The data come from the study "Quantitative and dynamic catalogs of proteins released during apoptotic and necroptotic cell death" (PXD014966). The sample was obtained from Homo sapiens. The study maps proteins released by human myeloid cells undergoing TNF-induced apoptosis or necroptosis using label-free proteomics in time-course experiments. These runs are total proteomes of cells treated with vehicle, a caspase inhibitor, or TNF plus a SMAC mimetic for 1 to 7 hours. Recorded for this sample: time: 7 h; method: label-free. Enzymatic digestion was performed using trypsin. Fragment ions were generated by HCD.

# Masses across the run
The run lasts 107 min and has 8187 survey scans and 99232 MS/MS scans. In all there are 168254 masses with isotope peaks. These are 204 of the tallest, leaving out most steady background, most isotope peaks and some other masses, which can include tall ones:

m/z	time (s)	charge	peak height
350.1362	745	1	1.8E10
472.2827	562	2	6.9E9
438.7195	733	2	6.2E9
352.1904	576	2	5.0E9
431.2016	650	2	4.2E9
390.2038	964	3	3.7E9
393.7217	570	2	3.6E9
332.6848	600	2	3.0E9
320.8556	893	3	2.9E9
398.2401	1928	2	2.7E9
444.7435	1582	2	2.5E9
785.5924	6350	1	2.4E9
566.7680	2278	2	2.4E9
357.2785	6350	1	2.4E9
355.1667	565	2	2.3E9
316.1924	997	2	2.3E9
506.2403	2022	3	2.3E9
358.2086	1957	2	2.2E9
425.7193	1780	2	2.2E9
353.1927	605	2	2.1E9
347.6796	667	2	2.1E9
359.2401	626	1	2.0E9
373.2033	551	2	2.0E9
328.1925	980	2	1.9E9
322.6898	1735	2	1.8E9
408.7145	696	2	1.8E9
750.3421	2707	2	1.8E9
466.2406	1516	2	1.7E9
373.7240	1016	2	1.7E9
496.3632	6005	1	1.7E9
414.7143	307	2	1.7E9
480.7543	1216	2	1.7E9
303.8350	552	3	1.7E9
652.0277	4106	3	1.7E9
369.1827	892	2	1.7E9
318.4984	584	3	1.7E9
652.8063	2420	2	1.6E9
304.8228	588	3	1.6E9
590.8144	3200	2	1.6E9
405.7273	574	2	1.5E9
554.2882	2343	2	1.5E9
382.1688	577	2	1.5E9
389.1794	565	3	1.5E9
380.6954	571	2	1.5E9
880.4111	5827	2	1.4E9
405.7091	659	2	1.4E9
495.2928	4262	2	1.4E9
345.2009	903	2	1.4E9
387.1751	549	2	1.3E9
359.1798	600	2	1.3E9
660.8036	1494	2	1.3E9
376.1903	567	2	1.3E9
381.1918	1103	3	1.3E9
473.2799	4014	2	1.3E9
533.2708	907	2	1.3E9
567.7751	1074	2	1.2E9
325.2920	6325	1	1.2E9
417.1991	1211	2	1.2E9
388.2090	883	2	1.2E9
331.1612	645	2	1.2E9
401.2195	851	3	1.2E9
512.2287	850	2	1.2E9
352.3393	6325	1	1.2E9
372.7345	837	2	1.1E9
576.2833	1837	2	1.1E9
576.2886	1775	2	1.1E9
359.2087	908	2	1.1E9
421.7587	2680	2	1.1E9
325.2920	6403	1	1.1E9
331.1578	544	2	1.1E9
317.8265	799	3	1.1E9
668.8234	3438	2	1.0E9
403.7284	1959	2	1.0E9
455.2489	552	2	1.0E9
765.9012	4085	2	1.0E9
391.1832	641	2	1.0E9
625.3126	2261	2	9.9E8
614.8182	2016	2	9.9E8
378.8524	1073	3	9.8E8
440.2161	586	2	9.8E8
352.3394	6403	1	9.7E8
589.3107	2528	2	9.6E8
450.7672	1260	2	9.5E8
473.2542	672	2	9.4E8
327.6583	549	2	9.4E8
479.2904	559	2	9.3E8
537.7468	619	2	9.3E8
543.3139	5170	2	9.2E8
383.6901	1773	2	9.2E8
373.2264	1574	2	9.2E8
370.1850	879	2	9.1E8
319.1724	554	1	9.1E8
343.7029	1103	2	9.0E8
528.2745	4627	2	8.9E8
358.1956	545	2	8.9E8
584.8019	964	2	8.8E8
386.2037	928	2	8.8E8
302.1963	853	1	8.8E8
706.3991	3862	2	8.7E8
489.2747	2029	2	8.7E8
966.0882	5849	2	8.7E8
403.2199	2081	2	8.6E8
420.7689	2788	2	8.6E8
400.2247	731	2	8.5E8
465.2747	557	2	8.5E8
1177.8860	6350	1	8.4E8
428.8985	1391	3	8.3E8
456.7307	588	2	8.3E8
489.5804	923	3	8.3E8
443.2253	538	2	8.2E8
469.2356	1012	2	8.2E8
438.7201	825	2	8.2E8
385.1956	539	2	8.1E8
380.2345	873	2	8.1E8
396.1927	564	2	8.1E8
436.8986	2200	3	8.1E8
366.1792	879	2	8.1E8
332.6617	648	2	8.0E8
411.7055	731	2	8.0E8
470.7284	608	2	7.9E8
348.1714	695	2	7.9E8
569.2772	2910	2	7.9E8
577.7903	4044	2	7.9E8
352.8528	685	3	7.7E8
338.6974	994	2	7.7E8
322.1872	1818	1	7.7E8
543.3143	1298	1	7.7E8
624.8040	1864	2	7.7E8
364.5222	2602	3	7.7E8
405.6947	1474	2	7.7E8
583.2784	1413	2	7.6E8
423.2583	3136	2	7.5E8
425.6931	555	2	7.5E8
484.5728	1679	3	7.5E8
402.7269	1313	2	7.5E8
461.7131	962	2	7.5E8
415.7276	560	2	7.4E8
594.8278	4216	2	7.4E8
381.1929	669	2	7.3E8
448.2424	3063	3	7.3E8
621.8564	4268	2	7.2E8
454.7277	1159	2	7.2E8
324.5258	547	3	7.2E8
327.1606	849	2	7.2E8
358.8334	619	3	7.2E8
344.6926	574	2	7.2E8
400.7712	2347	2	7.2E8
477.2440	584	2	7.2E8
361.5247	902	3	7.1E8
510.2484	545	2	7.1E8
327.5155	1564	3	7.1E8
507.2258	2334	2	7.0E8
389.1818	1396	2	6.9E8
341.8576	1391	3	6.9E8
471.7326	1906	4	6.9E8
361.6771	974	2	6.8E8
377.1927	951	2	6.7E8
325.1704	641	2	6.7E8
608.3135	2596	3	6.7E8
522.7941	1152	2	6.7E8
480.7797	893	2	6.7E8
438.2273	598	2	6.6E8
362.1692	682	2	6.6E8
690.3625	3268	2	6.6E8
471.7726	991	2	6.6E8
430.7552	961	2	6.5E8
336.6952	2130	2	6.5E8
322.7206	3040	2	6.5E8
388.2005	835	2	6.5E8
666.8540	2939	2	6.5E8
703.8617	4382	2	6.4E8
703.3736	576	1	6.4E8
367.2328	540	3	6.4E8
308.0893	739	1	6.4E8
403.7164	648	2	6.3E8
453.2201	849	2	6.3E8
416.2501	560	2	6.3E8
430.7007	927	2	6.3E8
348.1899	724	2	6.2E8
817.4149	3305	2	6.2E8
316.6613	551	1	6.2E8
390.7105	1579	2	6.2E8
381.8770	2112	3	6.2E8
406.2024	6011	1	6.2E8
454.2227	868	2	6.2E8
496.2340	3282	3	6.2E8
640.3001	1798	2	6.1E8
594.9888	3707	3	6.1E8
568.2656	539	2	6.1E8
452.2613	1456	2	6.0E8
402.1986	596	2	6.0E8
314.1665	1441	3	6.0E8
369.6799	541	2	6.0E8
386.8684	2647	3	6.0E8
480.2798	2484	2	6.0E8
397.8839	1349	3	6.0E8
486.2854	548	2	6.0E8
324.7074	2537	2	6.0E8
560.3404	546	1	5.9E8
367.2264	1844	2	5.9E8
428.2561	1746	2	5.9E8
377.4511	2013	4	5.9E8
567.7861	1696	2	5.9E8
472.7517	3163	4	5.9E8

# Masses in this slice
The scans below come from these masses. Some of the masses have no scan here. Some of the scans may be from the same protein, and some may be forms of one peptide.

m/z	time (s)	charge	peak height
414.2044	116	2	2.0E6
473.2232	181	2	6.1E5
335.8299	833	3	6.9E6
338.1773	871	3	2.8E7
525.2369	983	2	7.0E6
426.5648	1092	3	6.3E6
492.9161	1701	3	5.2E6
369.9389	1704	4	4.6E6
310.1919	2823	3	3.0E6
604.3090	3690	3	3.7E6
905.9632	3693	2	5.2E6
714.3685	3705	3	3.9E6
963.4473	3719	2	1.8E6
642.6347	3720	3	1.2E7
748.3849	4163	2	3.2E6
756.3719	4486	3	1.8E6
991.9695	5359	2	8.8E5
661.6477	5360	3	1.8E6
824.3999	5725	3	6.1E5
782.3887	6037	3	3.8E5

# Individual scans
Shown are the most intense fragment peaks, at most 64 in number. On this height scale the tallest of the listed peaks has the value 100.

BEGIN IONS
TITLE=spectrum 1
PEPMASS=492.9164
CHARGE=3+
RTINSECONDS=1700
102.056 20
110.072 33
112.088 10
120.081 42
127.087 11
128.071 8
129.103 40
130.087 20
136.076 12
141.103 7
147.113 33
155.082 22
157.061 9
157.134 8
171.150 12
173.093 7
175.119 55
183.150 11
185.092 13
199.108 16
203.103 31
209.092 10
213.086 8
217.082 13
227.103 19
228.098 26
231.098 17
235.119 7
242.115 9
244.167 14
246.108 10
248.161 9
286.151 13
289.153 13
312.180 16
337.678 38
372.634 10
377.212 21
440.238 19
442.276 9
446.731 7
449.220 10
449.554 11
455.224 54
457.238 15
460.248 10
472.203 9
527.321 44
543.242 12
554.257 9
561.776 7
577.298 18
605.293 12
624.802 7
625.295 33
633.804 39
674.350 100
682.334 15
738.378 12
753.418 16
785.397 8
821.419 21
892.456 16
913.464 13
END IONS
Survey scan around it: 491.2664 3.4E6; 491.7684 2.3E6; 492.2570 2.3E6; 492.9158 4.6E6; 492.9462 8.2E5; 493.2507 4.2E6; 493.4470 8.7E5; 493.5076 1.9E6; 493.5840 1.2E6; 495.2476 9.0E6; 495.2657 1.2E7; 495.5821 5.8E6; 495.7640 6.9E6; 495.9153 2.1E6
Proposed peptides:
* IPGSTEAFPHQHR (99%)
Source protein: Paired amphipathic helix protein Sin3a (SIN3A, Q96ST3)
Annotated peaks:
| m/z | ion |
|---|---|
| 102.056 | Imm-E |
| 110.072 | Imm-H |
| 112.088 | Imm-R-NH3 |
| 120.081 | Imm-F |
| 127.087 | int PG-CO |
| 155.082 | int PG |
| 175.119 | y(1)+ |
| 183.150 | a(2)+ |
| 203.103 | int TE-CO |
| 213.086 | int TE-H2O |
| 228.098 | int GST-H2O |
| 231.098 | int TE |
| 235.119 | int PH |
| 242.115 | int PGS |
| 246.108 | int GST |
| 289.153 | y(4)++ |
| 312.180 | y(2)+ |
| 337.678 | y(5)++ |
| 440.238 | y(3)+ |
| 446.731 | y(7)++ |
| 455.224 | y(12)+++ |
| 472.203 | int PGSTE |
| 543.242 | int PGSTEA |
| 561.776 | y(9)++ |
| 577.298 | y(4)+ |
| 605.293 | y(10)++ |
| 624.802 | y(11)-H2O++ |
| 625.295 | y(11)-NH3++ |
| 633.804 | y(11)++ |
| 674.350 | y(5)+ |
| 682.334 | y(12)++ |
| 821.419 | y(6)+ |
| 892.456 | y(7)+ |

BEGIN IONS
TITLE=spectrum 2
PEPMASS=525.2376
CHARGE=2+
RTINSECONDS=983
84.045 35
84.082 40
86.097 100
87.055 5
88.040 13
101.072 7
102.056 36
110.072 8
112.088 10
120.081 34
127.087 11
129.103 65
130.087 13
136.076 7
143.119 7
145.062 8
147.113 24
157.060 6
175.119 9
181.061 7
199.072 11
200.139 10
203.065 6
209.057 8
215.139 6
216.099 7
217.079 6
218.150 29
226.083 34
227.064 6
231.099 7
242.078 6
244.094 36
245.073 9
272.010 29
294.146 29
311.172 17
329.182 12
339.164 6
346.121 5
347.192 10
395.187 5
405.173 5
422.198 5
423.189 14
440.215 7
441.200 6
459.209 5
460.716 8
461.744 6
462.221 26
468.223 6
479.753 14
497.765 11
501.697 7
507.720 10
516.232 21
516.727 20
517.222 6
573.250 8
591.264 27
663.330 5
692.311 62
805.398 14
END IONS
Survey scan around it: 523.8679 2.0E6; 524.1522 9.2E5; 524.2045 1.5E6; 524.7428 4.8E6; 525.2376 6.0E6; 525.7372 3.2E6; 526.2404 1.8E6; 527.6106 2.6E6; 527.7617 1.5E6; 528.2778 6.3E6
Proposed peptides:
* ENITEDEAK at M+1 (80%)
* EN[Deamidated]ITEDEAK (5%)
Source protein: BRO1 domain-containing protein BROX (BROX, Q5VW32)
Annotated peaks under the best match:
| m/z | ion |
|---|---|
| 84.045 | Imm-E-H2O |
| 84.082 | Imm-K-NH3 |
| 86.097 | Imm-L/I |
| 87.055 | Imm-N |
| 88.040 | Imm-D |
| 102.056 | a(1)+ |
| 129.103 | y(1)-H2O+ |
| 130.087 | y(1)-NH3+ |
| 147.113 | y(1)+ |
| 200.139 | y(2)-H2O+ |
| 215.139 | int IT |
| 216.099 | a(2)+ |
| 218.150 | y(2)+ |
| 226.083 | b(2)-H2O+ |
| 227.064 | b(2)-NH3+ |
| 231.099 | int TE |
| 244.094 | b(2)+ |
| 329.182 | a(3)+ |
| 339.164 | b(3)-H2O+ |
| 347.192 | y(3)+ |
| 440.215 | b(4)-H2O+ |
| 441.200 | b(4)-NH3+ |
| 459.209 | int ITED |
| 462.221 | y(4)+ |
| 516.232 | parent-NH3++ |
| 573.250 | y(5)-H2O+ |
| 591.264 | y(5)+ |
| 692.311 | y(6)+ |
| 805.398 | y(7)+ |

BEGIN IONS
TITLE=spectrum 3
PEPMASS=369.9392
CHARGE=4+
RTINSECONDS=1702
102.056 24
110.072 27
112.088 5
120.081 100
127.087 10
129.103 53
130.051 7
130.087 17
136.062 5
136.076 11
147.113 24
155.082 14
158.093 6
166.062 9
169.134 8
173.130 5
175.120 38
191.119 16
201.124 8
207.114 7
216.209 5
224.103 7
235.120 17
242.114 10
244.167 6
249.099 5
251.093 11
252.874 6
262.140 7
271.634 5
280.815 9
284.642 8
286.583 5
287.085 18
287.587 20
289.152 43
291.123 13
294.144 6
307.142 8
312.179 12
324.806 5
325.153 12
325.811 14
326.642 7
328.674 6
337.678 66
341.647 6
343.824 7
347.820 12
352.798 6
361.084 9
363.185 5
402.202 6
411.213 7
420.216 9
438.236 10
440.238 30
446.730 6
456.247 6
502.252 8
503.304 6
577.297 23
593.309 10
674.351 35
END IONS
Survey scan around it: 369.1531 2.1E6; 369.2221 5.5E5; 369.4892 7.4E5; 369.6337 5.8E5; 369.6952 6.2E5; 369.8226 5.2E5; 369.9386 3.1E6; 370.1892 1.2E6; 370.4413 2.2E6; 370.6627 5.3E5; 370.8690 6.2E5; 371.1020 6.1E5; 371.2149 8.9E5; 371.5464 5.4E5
The same neutral mass as scan 1, in a different charge state and at about the same time. Shared peaks include scan 1's y(1)+, y(2)+, y(3)+, y(4)+, y(4)++, y(5)+, y(5)++ and y(7)++.
Proposed peptides:
* IPGSTEAFPHQHR (99%)
Source protein: Paired amphipathic helix protein Sin3a (SIN3A, Q96ST3)
Annotated peaks:
| m/z | ion |
|---|---|
| 102.056 | Imm-E |
| 110.072 | Imm-H |
| 112.088 | Imm-R-NH3 |
| 120.081 | Imm-F |
| 127.087 | int PG-CO |
| 155.082 | int PG |
| 158.093 | y(1)-NH3+ |
| 175.120 | y(1)+ |
| 224.103 | int PGS-H2O |
| 235.120 | int PH |
| 242.114 | int PGS |
| 289.152 | y(4)++ |
| 312.179 | y(2)+ |
| 337.678 | y(5)++ |
| 411.213 | y(6)++ |
| 438.236 | b(5)-H2O+ |
| 440.238 | y(3)+ |
| 446.730 | y(7)++ |
| 456.247 | b(5)+ |
| 502.252 | y(8)-H2O++ |
| 577.297 | y(4)+ |
| 674.351 | y(5)+ |

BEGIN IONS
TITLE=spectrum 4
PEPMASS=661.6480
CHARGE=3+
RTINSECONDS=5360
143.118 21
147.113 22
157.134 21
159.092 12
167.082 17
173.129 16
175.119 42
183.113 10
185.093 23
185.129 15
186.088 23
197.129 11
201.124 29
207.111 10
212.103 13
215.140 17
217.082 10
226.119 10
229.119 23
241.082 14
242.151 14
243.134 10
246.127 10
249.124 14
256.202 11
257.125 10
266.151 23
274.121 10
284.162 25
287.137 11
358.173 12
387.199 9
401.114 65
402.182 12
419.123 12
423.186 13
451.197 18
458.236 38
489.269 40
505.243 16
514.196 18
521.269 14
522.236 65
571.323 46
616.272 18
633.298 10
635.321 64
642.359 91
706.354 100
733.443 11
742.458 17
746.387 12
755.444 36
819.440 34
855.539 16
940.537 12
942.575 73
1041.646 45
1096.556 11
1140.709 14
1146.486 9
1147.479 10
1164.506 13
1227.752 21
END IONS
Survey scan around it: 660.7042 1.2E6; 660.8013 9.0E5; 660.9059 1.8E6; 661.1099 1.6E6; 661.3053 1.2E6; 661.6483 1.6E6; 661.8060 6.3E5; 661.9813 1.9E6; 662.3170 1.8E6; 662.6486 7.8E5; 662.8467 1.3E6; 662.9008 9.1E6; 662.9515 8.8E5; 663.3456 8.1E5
Proposed peptides:
* EEC[Carbamidomethyl]LQFTANALALAM[Oxidation]ER (90%)
Source protein: Proteasome subunit beta type-6 (PSMB6, P28072)
Annotated peaks:
| m/z | ion |
|---|---|
| 175.119 | y(1)+ |
| 241.082 | b(2)-H2O+ |
| 257.125 | int ANA |
| 287.137 | y(2)-NH3+ |
| 358.173 | int TANA |
| 387.199 | y(3)-CH4SO+ |
| 401.114 | b(3)-H2O+ |
| 402.182 | int C[Carbamidomethyl]LQ |
| 419.123 | b(3)+ |
| 451.197 | y(3)+ |
| 458.236 | y(4)-CH4SO+ |
| 514.196 | b(4)-H2O+ |
| 522.236 | y(4)+ |
| 571.323 | y(5)-CH4SO+ |
| 635.321 | y(5)+ |
| 642.359 | y(6)-CH4SO+ |
| 706.354 | y(6)+ |
| 755.444 | y(7)-CH4SO+ |
| 819.440 | y(7)+ |
| 1146.486 | b(10)-H2O+ |
| 1147.479 | b(10)-NH3+ |
| 1164.506 | b(10)+ |

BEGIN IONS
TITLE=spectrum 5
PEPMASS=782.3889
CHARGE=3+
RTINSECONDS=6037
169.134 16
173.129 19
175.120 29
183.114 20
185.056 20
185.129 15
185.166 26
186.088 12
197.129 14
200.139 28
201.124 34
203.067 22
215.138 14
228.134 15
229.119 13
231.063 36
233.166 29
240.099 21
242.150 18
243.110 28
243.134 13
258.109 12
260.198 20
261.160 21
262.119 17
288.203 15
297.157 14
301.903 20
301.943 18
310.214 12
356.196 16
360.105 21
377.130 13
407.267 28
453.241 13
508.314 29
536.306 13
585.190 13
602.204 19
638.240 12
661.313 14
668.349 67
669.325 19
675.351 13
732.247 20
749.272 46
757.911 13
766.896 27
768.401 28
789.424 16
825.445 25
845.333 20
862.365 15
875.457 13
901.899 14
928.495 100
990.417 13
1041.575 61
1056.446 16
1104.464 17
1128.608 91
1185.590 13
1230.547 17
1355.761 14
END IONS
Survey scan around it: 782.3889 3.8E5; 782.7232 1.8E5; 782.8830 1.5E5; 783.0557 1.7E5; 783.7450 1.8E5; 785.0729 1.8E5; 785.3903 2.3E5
Proposed peptides:
* DDEQNFIQNLSLFLC[Carbamidomethyl]TFLK (99%)
Source protein: Exportin-1 (XPO1, O14980)
Annotated peaks:
| m/z | ion |
|---|---|
| 173.129 | int LS-CO |
| 183.114 | int LS-H2O |
| 200.139 | int NL-CO |
| 201.124 | int LS |
| 203.067 | a(2)+ |
| 228.134 | int NL |
| 231.063 | b(2)+ |
| 233.166 | int FI-CO |
| 240.099 | int EQ-H2O |
| 242.150 | int IQ |
| 243.110 | int QN |
| 258.109 | int EQ |
| 260.198 | y(2)+ |
| 261.160 | int FI |
| 262.119 | int NF |
| 356.196 | int IQN |
| 360.105 | b(3)+ |
| 407.267 | y(3)+ |
| 508.314 | y(4)+ |
| 585.190 | b(5)-NH3+ |
| 602.204 | b(5)+ |
| 668.349 | y(5)+ |
| 732.247 | b(6)-NH3+ |
| 749.272 | b(6)+ |
| 845.333 | b(7)-NH3+ |
| 862.365 | b(7)+ |
| 928.495 | y(7)+ |
| 990.417 | b(8)+ |
| 1041.575 | y(8)+ |
| 1104.464 | b(9)+ |
| 1128.608 | y(9)+ |
| 1355.761 | y(11)+ |

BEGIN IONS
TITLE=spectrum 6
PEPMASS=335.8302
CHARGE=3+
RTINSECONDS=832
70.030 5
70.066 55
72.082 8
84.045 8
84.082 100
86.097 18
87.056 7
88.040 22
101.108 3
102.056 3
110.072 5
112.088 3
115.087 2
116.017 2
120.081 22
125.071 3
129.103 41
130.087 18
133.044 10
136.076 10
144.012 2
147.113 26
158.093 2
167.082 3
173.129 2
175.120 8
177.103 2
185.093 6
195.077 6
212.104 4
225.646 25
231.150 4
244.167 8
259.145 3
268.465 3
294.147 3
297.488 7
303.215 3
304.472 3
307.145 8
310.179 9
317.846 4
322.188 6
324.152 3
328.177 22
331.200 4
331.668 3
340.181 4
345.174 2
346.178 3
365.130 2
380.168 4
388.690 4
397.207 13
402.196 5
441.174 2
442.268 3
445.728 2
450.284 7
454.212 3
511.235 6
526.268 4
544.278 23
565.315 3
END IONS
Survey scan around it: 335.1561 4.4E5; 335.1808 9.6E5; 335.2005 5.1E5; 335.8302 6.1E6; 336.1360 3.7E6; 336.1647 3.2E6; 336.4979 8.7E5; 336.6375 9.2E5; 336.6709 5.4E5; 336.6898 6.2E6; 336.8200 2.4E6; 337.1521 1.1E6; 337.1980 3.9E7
Proposed peptides:
* DPNNDFRK (99%)
Source protein: Thioredoxin domain-containing protein 17 (TXNDC17, Q9BRA2)
Annotated peaks:
| m/z | ion |
|---|---|
| 70.066 | Imm-P |
| 84.082 | Imm-K-NH3 |
| 87.056 | Imm-N |
| 88.040 | a(1)+ |
| 101.108 | Imm-K |
| 112.088 | Imm-R-NH3 |
| 120.081 | Imm-F |
| 129.103 | y(1)-H2O+ |
| 130.087 | y(1)-NH3+ |
| 147.113 | y(1)+ |
| 185.093 | a(2)+ |
| 195.077 | b(2)-H2O+ |
| 225.646 | y(3)++ |
| 297.488 | y(7)+++ |
| 303.215 | y(2)+ |
| 331.668 | y(5)-NH3++ |
| 340.181 | y(5)++ |
| 388.690 | y(6)-NH3++ |
| 441.174 | b(4)+ |
| 445.728 | y(7)++ |
| 450.284 | y(3)+ |
| 565.315 | y(4)+ |

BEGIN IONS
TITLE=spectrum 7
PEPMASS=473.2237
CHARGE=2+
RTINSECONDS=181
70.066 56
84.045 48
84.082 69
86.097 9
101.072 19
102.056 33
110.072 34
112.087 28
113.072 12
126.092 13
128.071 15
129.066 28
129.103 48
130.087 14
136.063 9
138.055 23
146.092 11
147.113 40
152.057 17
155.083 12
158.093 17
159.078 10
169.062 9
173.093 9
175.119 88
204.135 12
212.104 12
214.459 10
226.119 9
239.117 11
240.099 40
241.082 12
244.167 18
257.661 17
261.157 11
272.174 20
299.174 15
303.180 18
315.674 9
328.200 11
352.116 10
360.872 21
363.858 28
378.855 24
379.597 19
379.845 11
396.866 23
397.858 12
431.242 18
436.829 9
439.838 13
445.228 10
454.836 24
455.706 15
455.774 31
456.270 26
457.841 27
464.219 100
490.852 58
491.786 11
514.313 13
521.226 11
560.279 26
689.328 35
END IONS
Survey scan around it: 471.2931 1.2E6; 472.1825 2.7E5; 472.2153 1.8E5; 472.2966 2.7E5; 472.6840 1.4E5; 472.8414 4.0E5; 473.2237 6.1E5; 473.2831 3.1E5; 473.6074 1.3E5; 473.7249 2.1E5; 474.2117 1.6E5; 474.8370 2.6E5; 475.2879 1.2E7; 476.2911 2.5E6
Proposed peptides:
* QQEEQQR (98%)
Source protein: Transcriptional-regulating factor 1 (TRERF1, Q96PN7)
Annotated peaks:
| m/z | ion |
|---|---|
| 84.045 | Imm-E-H2O |
| 101.072 | a(1)+ |
| 102.056 | Imm-E |
| 112.087 | Imm-R-NH3 |
| 158.093 | y(1)-NH3+ |
| 175.119 | y(1)+ |
| 239.117 | b(2)-H2O+ |
| 240.099 | b(2)-NH3+ |
| 303.180 | y(2)+ |
| 431.242 | y(3)+ |
| 464.219 | parent-H2O++ |
| 560.279 | y(4)+ |
| 689.328 | y(5)+ |

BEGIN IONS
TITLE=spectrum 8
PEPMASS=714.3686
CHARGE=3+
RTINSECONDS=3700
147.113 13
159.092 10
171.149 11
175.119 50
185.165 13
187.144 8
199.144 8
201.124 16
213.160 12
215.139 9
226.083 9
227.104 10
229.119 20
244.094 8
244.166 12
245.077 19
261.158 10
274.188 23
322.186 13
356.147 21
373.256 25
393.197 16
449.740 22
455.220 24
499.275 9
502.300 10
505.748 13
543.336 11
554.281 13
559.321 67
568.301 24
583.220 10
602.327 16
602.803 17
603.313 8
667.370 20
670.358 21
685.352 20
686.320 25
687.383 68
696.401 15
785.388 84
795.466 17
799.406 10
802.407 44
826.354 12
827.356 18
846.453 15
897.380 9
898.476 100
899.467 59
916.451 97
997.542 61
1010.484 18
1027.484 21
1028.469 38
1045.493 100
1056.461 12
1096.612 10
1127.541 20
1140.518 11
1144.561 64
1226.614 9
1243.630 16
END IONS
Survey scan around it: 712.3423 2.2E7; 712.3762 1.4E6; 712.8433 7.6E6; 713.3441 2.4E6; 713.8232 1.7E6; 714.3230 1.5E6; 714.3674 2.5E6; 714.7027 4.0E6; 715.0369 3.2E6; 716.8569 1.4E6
Proposed peptides:
* MAKPEEVLVVENDQGEVVR (99%)
Source protein: Exportin-1 (XPO1, O14980)
Annotated peaks:
| m/z | ion |
|---|---|
| 171.149 | int VV-CO |
| 175.119 | y(1)+ |
| 185.165 | int VL-CO |
| 199.144 | int VV |
| 201.124 | int EV-CO |
| 213.160 | int VL |
| 226.083 | int EN-H2O |
| 227.104 | int PE |
| 229.119 | int EV |
| 244.094 | int EN |
| 274.188 | y(2)+ |
| 356.147 | int PEE |
| 373.256 | y(3)+ |
| 393.197 | b(7)++ |
| 449.740 | b(8)++ |
| 499.275 | b(9)++ |
| 502.300 | y(4)+ |
| 559.321 | y(5)+ |
| 568.301 | int PEEVL |
| 667.370 | int PEEVLV |
| 670.358 | b(12)++ |
| 686.320 | b(6)+ |
| 687.383 | y(6)+ |
| 785.388 | b(7)+ |
| 802.407 | y(7)+ |
| 898.476 | b(8)+ |
| 916.451 | y(8)+ |
| 997.542 | b(9)+ |
| 1027.484 | y(9)-H2O+ |
| 1028.469 | y(9)-NH3+ |
| 1045.493 | y(9)+ |
| 1096.612 | b(10)+ |
| 1127.541 | y(10)-NH3+ |
| 1144.561 | y(10)+ |
| 1226.614 | y(11)-NH3+ |
| 1243.630 | y(11)+ |

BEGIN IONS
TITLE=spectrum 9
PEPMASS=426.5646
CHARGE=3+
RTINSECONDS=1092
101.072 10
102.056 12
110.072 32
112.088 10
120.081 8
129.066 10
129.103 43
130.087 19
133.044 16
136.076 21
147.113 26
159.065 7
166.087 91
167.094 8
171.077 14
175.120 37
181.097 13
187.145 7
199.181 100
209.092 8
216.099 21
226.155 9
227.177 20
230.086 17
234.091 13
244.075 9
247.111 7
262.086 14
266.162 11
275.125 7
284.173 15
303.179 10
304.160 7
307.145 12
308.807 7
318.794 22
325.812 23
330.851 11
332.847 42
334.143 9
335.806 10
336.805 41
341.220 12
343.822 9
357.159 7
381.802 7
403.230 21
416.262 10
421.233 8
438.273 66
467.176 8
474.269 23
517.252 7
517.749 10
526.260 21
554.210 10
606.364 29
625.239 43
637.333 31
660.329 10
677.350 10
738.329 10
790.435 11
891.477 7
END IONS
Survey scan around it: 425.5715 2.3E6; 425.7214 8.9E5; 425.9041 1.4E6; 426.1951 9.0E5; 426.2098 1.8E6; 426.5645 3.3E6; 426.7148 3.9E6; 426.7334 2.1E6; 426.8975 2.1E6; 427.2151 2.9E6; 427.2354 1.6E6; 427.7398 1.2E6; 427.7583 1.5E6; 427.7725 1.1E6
Proposed peptides:
* LIC[Carbamidomethyl]TIQQHHK (99%)
Source protein: Gem-associated protein 5 (GEMIN5, Q8TEQ6)
Annotated peaks:
| m/z | ion |
|---|---|
| 101.072 | Imm-Q |
| 110.072 | Imm-H |
| 129.103 | y(1)-H2O+ |
| 130.087 | y(1)-NH3+ |
| 133.044 | Imm-C(cam) |
| 147.113 | y(1)+ |
| 199.181 | a(2)+ |
| 227.177 | b(2)+ |
| 266.162 | y(2)-H2O+ |
| 284.173 | y(2)+ |
| 421.233 | y(3)+ |
| 517.252 | y(8)-H2O++ |
| 517.749 | y(8)-NH3++ |
| 526.260 | y(8)++ |
| 660.329 | y(5)-NH3+ |
| 677.350 | y(5)+ |
| 790.435 | y(6)+ |
| 891.477 | y(7)+ |

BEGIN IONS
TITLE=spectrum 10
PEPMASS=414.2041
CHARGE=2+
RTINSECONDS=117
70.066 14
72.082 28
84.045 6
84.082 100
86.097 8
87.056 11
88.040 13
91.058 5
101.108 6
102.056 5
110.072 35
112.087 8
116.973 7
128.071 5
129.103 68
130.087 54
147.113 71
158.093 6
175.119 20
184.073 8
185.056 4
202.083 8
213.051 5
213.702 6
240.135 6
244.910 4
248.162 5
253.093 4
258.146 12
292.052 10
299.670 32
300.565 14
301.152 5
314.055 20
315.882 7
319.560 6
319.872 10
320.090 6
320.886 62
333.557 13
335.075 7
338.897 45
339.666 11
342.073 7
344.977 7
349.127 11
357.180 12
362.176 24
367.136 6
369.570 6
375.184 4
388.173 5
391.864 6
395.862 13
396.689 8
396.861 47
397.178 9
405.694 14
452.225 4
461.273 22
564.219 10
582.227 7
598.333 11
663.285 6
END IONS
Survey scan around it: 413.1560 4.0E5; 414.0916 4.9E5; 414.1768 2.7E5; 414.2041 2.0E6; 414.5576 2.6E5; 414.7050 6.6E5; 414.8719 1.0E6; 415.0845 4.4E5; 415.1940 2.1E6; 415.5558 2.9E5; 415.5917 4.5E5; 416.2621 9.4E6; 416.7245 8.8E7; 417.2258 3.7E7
Proposed peptides:
* NDHGGTVK (99%)
Source protein: Paired amphipathic helix protein Sin3a (SIN3A, Q96ST3)
Annotated peaks:
| m/z | ion |
|---|---|
| 72.082 | Imm-V |
| 84.082 | Imm-K-NH3 |
| 87.056 | a(1)+ |
| 88.040 | Imm-D |
| 101.108 | Imm-K |
| 110.072 | Imm-H |
| 129.103 | y(1)-H2O+ |
| 130.087 | y(1)-NH3+ |
| 147.113 | y(1)+ |
| 202.083 | a(2)+ |
| 213.051 | b(2)-NH3+ |
| 240.135 | int GTV-H2O |
| 258.146 | int GTV |
| 299.670 | y(6)++ |
| 349.127 | b(3)-H2O+ |
| 357.180 | y(7)++ |
| 367.136 | b(3)+ |
| 405.694 | parent-NH3++ |
| 461.273 | y(5)+ |
| 564.219 | b(6)-H2O+ |
| 582.227 | b(6)+ |
| 598.333 | y(6)+ |
| 663.285 | b(7)-H2O+ |

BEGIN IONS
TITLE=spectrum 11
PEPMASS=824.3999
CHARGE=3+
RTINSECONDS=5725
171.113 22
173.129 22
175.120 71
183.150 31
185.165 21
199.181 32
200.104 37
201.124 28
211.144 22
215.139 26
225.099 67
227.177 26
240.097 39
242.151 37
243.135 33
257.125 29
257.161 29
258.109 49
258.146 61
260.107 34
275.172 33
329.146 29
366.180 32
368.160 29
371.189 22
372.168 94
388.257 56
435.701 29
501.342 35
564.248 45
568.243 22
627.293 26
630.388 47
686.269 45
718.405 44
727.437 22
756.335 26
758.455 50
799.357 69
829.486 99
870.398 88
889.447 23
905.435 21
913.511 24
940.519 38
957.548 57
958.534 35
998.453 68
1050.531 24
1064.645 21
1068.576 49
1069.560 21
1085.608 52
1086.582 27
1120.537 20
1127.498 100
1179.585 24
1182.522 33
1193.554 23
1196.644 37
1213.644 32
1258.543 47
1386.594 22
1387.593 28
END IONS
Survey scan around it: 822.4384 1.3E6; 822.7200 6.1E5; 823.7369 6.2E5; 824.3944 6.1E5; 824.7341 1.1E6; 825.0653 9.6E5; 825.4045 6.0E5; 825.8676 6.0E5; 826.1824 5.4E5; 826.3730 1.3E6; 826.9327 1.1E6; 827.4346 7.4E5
Proposed peptides:
* SHFPGC[Carbamidomethyl]LAQEMQQQAQELLQK (99%)
Source protein: Gem-associated protein 5 (GEMIN5, Q8TEQ6)
Annotated peaks:
| m/z | ion |
|---|---|
| 199.181 | int LL-CO |
| 200.104 | int AQ |
| 215.139 | int EL-CO |
| 225.099 | b(2)+ |
| 227.177 | int LL |
| 240.097 | int QE-H2O |
| 242.151 | int LQ |
| 243.135 | int EL |
| 257.125 | int QQ |
| 257.161 | y(2)-H2O+ |
| 258.109 | int QE |
| 258.146 | y(2)-NH3+ |
| 260.107 | int MQ |
| 275.172 | y(2)+ |
| 329.146 | int AQE |
| 372.168 | b(3)+ |
| 388.257 | y(3)+ |
| 435.701 | b(8)++ |
| 501.342 | y(4)+ |
| 564.248 | b(10)++ |
| 627.293 | int PGC[Carbamidomethyl]LAQ |
| 630.388 | y(5)+ |
| 686.269 | b(6)+ |
| 758.455 | y(6)+ |
| 799.357 | b(7)+ |
| 829.486 | y(7)+ |
| 870.398 | b(8)+ |
| 940.519 | y(8)-NH3+ |
| 957.548 | y(8)+ |
| 998.453 | b(9)+ |
| 1050.531 | y(18)++ |
| 1068.576 | y(9)-NH3+ |
| 1085.608 | y(9)+ |
| 1127.498 | b(10)+ |
| 1196.644 | y(10)-NH3+ |
| 1213.644 | y(10)+ |
| 1258.543 | b(11)+ |
| 1386.594 | b(12)+ |
| 1387.593 | b(12)+ M+1 |

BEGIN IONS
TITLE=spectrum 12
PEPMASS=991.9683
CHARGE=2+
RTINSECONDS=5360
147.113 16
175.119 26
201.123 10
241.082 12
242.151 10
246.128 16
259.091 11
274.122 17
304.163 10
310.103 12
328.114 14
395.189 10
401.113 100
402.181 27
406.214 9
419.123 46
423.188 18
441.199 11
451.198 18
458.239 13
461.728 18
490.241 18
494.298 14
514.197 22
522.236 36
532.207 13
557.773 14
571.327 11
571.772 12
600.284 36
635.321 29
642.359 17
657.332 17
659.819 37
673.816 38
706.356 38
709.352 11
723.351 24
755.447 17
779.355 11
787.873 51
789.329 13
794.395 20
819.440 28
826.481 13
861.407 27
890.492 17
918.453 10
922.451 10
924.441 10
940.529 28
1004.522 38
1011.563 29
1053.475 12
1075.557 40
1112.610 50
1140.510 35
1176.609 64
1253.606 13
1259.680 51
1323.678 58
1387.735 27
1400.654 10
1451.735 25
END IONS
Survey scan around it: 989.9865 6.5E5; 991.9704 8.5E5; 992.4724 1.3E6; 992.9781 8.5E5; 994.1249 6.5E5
The same neutral mass as scan 4, at another charge and at about the same time. Recurring here: that scan's b(3)+, y(1)+, y(3)+, y(4)+, y(5)+, y(6)+ and y(7)+.
Proposed peptides:
* EEC[Carbamidomethyl]LQFTANALALAM[Oxidation]ER (99%)
Source protein: Proteasome subunit beta type-6 (PSMB6, P28072)
Annotated peaks:
| m/z | ion |
|---|---|
| 175.119 | y(1)+ |
| 241.082 | b(2)-H2O+ |
| 242.151 | int LQ |
| 246.128 | int C[Carbamidomethyl]L-CO |
| 259.091 | b(2)+ |
| 274.122 | int C[Carbamidomethyl]L |
| 304.163 | y(2)+ |
| 401.113 | b(3)-H2O+ |
| 402.181 | int C[Carbamidomethyl]LQ |
| 419.123 | b(3)+ |
| 451.198 | y(3)+ |
| 458.239 | y(4)-CH4SO+ |
| 514.197 | b(4)-H2O+ |
| 522.236 | y(4)+ |
| 532.207 | b(4)+ |
| 635.321 | y(5)+ |
| 642.359 | y(6)-CH4SO+ |
| 706.356 | y(6)+ |
| 755.447 | y(7)-CH4SO+ |
| 789.329 | b(6)-H2O+ |
| 819.440 | y(7)+ |
| 826.481 | y(8)-CH4SO+ |
| 918.453 | y(16)-H2O++ |
| 940.529 | y(9)-CH4SO+ |
| 1004.522 | y(9)+ |
| 1011.563 | y(10)-CH4SO+ |
| 1075.557 | y(10)+ |
| 1112.610 | y(11)-CH4SO+ |
| 1176.609 | y(11)+ |
| 1259.680 | y(12)-CH4SO+ |
| 1323.678 | y(12)+ |
| 1387.735 | y(13)-CH4SO+ |
| 1451.735 | y(13)+ |

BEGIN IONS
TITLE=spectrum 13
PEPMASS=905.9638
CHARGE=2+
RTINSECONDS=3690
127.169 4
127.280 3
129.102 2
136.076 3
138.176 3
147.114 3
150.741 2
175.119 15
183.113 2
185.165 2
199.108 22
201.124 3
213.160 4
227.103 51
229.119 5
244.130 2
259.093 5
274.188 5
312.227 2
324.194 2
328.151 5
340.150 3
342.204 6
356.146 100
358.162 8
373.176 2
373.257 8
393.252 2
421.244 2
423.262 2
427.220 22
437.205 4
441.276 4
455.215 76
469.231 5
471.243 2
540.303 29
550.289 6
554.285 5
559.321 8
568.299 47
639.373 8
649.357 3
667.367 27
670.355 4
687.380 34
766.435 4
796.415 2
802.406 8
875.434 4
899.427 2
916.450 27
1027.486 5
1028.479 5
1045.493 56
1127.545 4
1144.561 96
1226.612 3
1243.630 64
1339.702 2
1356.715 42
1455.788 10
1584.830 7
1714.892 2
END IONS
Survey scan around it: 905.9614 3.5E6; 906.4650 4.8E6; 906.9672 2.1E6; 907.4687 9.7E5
Compared with scan 8, the neutral mass is about 330.17 Da lighter. Recurring here: scan 8's y(3)+, y(5)+, y(6)+, y(7)+, y(8)+, y(9)+, y(10)+ and y(11)+. Shifted by that mass: scan 8's b(6)+ to 356.146 (b(3)+ here), b(7)+ to 455.215 (b(4)+ here), b(8)+ to 568.299 (b(5)+ here), b(9)+ to 667.367 (b(6)+ here), b(10)+ to 766.435 (b(7)+ here).
Proposed peptides:
* PEEVLVVENDQGEVVR (99%)
Source protein: Exportin-1 (XPO1, O14980)
Annotated peaks:
| m/z | ion |
|---|---|
| 175.119 | y(1)+ |
| 185.165 | int VL-CO |
| 199.108 | a(2)+ |
| 201.124 | int EV-CO |
| 213.160 | int VL |
| 227.103 | b(2)+ |
| 229.119 | int EV |
| 259.093 | int EE |
| 274.188 | y(2)+ |
| 312.227 | int VLV |
| 324.194 | int EVL-H2O |
| 328.151 | a(3)+ |
| 340.150 | int EEV-H2O |
| 342.204 | int EVL |
| 356.146 | b(3)+ |
| 358.162 | int EEV |
| 373.257 | y(3)+ |
| 427.220 | a(4)+ |
| 437.205 | b(4)-H2O+ |
| 455.215 | b(4)+ |
| 471.243 | int EEVL |
| 540.303 | a(5)+ |
| 550.289 | b(5)-H2O+ |
| 559.321 | y(5)+ |
| 568.299 | b(5)+ |
| 639.373 | a(6)+ |
| 649.357 | b(6)-H2O+ |
| 667.367 | b(6)+ |
| 670.355 | y(6)-NH3+ |
| 687.380 | y(6)+ |
| 766.435 | b(7)+ |
| 802.406 | y(7)+ |
| 899.427 | y(8)-NH3+ |
| 916.450 | y(8)+ |
| 1027.486 | y(9)-H2O+ |
| 1045.493 | y(9)+ |
| 1127.545 | y(10)-NH3+ |
| 1144.561 | y(10)+ |
| 1226.612 | y(11)-NH3+ |
| 1243.630 | y(11)+ |
| 1356.715 | y(12)+ |
| 1455.788 | y(13)+ |
| 1584.830 | y(14)+ |

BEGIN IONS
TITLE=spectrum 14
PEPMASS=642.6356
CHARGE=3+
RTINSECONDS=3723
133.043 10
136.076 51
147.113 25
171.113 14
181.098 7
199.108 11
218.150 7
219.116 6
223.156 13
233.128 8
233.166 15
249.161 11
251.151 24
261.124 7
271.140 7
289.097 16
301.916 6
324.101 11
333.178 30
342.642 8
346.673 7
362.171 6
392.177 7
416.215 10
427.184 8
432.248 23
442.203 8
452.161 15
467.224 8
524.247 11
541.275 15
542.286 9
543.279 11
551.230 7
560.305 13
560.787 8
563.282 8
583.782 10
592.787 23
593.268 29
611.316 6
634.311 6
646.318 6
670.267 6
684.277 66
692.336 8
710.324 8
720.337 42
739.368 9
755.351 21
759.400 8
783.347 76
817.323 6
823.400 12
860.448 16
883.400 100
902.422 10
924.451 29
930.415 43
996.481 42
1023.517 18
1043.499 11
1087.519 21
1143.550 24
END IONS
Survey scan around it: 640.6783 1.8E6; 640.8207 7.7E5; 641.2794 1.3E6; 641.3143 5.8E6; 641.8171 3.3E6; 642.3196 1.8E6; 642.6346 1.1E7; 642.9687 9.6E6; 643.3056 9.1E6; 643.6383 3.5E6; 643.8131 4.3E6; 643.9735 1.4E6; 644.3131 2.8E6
Proposed peptides:
* HISEGC[Carbamidomethyl]VFIYC[Carbamidomethyl]QVGEK (99%)
Source protein: Thioredoxin domain-containing protein 17 (TXNDC17, Q9BRA2)
Annotated peaks:
| m/z | ion |
|---|---|
| 133.043 | Imm-C(cam) |
| 136.076 | Imm-Y |
| 147.113 | y(1)+ |
| 223.156 | a(2)+ |
| 251.151 | b(2)+ |
| 289.097 | int C[Carbamidomethyl]Q |
| 324.101 | int YC[Carbamidomethyl] |
| 333.178 | y(3)+ |
| 342.642 | b(6)++ |
| 392.177 | b(7)++ |
| 432.248 | y(4)+ |
| 442.203 | y(7)++ |
| 452.161 | int YC[Carbamidomethyl]Q |
| 467.224 | b(4)+ |
| 524.247 | b(5)+ |
| 543.279 | y(5)-NH3+ |
| 551.230 | int YC[Carbamidomethyl]QV |
| 560.305 | y(5)+ |
| 684.277 | b(6)+ |
| 720.337 | y(6)+ |
| 755.351 | a(7)+ |
| 783.347 | b(7)+ |
| 883.400 | y(7)+ |
| 902.422 | a(8)+ |
| 930.415 | b(8)+ |
| 996.481 | y(8)+ |
| 1043.499 | b(9)+ |
| 1143.550 | y(9)+ |

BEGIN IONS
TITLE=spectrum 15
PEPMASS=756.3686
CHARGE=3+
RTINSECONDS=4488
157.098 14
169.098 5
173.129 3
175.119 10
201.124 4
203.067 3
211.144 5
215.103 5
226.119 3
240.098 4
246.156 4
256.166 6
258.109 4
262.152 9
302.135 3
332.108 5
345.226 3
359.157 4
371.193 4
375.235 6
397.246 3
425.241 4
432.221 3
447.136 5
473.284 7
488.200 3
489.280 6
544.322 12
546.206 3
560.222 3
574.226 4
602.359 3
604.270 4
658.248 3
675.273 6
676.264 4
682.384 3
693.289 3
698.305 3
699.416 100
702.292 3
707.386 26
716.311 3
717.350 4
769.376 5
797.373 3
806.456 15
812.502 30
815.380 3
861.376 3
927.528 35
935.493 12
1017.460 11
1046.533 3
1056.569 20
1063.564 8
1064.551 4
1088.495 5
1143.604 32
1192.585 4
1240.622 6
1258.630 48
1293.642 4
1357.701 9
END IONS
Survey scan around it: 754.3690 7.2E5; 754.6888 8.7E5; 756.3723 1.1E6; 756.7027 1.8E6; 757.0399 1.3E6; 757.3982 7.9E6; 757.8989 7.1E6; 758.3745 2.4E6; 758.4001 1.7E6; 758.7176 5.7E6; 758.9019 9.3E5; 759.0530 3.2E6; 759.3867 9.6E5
Proposed peptides:
* EAGGNYTPALTEQEVYAQVAR (99%)
Source protein: Paired amphipathic helix protein Sin3a (SIN3A, Q96ST3)
Annotated peaks:
| m/z | ion |
|---|---|
| 175.119 | y(1)+ |
| 240.098 | b(3)-H2O+ |
| 246.156 | y(2)+ |
| 258.109 | b(3)+ |
| 345.226 | y(3)+ |
| 359.157 | int TEQ |
| 473.284 | y(4)+ |
| 488.200 | int TEQE |
| 544.322 | y(5)+ |
| 574.226 | b(6)-H2O+ |
| 675.273 | b(7)-H2O+ |
| 676.264 | b(7)-NH3+ |
| 693.289 | b(7)+ |
| 707.386 | y(6)+ |
| 806.456 | y(7)+ |
| 861.376 | b(9)+ |
| 935.493 | y(8)+ |
| 1046.533 | y(9)-NH3+ |
| 1063.564 | y(9)+ |
| 1293.642 | y(11)+ |

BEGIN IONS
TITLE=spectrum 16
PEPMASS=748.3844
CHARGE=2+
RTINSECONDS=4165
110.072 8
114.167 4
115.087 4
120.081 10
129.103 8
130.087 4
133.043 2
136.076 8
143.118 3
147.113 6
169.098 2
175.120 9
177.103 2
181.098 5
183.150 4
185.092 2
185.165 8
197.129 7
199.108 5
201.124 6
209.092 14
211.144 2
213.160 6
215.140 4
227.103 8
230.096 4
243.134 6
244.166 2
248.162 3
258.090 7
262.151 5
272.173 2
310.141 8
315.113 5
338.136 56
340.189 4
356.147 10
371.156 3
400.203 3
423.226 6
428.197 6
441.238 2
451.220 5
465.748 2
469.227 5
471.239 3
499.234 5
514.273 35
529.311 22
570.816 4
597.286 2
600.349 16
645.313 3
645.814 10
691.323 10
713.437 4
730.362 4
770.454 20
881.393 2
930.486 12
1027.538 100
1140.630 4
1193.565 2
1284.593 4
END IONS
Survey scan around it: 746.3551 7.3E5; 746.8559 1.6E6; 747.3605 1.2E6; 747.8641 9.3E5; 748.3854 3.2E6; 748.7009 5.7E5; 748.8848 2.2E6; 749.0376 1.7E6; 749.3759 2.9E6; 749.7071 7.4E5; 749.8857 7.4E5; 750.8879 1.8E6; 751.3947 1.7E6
Proposed peptides:
* EPELPC[Carbamidomethyl]GLAPAVSR (99%)
Source protein: Gem-associated protein 5 (GEMIN5, Q8TEQ6)
Annotated peaks:
| m/z | ion |
|---|---|
| 133.043 | Imm-C(cam) |
| 169.098 | int AP |
| 175.120 | y(1)+ |
| 183.150 | int LP-CO |
| 199.108 | a(2)+ |
| 209.092 | b(2)-H2O+ |
| 211.144 | int LP |
| 215.140 | int EL-CO |
| 227.103 | b(2)+ |
| 230.096 | int PC[Carbamidomethyl]-CO |
| 243.134 | int EL |
| 258.090 | int PC[Carbamidomethyl] |
| 262.151 | y(2)+ |
| 315.113 | int PC[Carbamidomethyl]G |
| 338.136 | b(3)-H2O+ |
| 340.189 | int PEL |
| 356.147 | b(3)+ |
| 428.197 | int LPC[Carbamidomethyl]G |
| 441.238 | a(4)+ |
| 451.220 | b(4)-H2O+ |
| 465.748 | y(9)++ |
| 469.227 | b(4)+ |
| 499.234 | int PC[Carbamidomethyl]GLA |
| 514.273 | y(10)++ |
| 529.311 | y(5)+ |
| 570.816 | y(11)++ |
| 600.349 | y(6)+ |
| 713.437 | y(7)+ |
| 770.454 | y(8)+ |
| 930.486 | y(9)+ |
| 1027.538 | y(10)+ |
| 1140.630 | y(11)+ |

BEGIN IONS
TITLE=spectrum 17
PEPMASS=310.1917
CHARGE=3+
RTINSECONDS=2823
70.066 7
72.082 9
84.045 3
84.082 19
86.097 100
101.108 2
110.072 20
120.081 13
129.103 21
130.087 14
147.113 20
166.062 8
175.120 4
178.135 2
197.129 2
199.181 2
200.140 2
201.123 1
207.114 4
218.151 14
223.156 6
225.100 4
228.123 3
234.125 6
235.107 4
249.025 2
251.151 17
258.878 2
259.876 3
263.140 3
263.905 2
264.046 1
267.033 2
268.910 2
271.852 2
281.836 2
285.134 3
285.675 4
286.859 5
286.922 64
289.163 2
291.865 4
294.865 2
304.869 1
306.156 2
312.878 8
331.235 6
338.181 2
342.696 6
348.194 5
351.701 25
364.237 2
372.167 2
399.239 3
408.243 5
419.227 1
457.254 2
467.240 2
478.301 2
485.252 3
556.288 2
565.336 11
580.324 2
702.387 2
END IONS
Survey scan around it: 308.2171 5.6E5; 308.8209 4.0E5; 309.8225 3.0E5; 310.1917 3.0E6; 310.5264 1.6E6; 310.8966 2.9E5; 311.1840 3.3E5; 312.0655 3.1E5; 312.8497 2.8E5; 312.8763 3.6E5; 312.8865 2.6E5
Proposed peptides:
* LLHSFLAK (99%)
Source protein: Acyl-coenzyme A thioesterase 9, mitochondrial (ACOT9, Q9Y305)
Annotated peaks:
| m/z | ion |
|---|---|
| 84.082 | Imm-K-NH3 |
| 86.097 | Imm-L/I |
| 101.108 | Imm-K |
| 110.072 | Imm-H |
| 120.081 | Imm-F |
| 129.103 | y(1)-H2O+ |
| 130.087 | y(1)-NH3+ |
| 147.113 | y(1)+ |
| 199.181 | a(2)+ |
| 200.140 | y(2)-H2O+ |
| 201.123 | y(2)-NH3+ |
| 207.114 | int SF-CO |
| 218.151 | y(2)+ |
| 223.156 | int LH-CO |
| 225.100 | int HS |
| 235.107 | int SF |
| 251.151 | int LH |
| 331.235 | y(3)+ |
| 338.181 | int LHS |
| 342.696 | y(6)-H2O++ |
| 348.194 | int SFL |
| 351.701 | y(6)++ |
| 364.237 | b(3)+ |
| 372.167 | int HSF |
| 399.239 | y(7)-H2O++ |
| 408.243 | y(7)++ |
| 419.227 | int SFLA |
| 478.301 | y(4)+ |
| 485.252 | int LHSF |
| 565.336 | y(5)+ |
| 580.324 | b(5)-H2O+ |

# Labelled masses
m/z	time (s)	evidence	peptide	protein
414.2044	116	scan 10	NDHGGTVK	SIN3A
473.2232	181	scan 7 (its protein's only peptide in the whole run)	QQEEQQR	TRERF1 (rests on one peptide)
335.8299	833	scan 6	DPNNDFRK	TXNDC17
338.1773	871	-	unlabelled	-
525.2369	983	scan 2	ENITEDEAK at M+1 (uncertain)	BROX
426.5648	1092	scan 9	LIC[Carbamidomethyl]TIQQHHK	GEMIN5
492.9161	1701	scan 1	IPGSTEAFPHQHR	SIN3A
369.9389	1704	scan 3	IPGSTEAFPHQHR	SIN3A
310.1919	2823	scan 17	LLHSFLAK	ACOT9
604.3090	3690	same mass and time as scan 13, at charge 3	PEEVLVVENDQGEVVR	XPO1
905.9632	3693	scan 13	PEEVLVVENDQGEVVR	XPO1
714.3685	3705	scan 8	MAKPEEVLVVENDQGEVVR	XPO1
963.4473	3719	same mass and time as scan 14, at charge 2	HISEGC[Carbamidomethyl]VFIYC[Carbamidomethyl]QVGEK	TXNDC17
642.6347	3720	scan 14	HISEGC[Carbamidomethyl]VFIYC[Carbamidomethyl]QVGEK	TXNDC17
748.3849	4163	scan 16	EPELPC[Carbamidomethyl]GLAPAVSR	GEMIN5
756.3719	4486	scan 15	EAGGNYTPALTEQEVYAQVAR	SIN3A
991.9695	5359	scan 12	EEC[Carbamidomethyl]LQFTANALALAM[Oxidation]ER	PSMB6
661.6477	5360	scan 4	EEC[Carbamidomethyl]LQFTANALALAM[Oxidation]ER	PSMB6
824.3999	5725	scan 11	SHFPGC[Carbamidomethyl]LAQEMQQQAQELLQK	GEMIN5
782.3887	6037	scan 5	DDEQNFIQNLSLFLC[Carbamidomethyl]TFLK	XPO1

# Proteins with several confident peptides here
- Scans 1, 3, 10 and 15: 3 peptides of Paired amphipathic helix protein Sin3a (SIN3A, Q96ST3). These scans cover residues 20-32, 344-364 and 402-409 of its 1273 residues.
- Scans 5, 8 and 13: 3 peptides of Exportin-1 (XPO1, O14980). These scans cover residues 313-331 and 424-442 of its 1071 residues.
- Scans 6 and 14: 2 peptides of Thioredoxin domain-containing protein 17 (TXNDC17, Q9BRA2). These scans cover residues 59-74 and 79-86 of its 123 residues.
- Scans 9, 11 and 16: 3 peptides of Gem-associated protein 5 (GEMIN5, Q8TEQ6). These scans cover residues 570-579, 788-801 and 1472-1492 of its 1508 residues.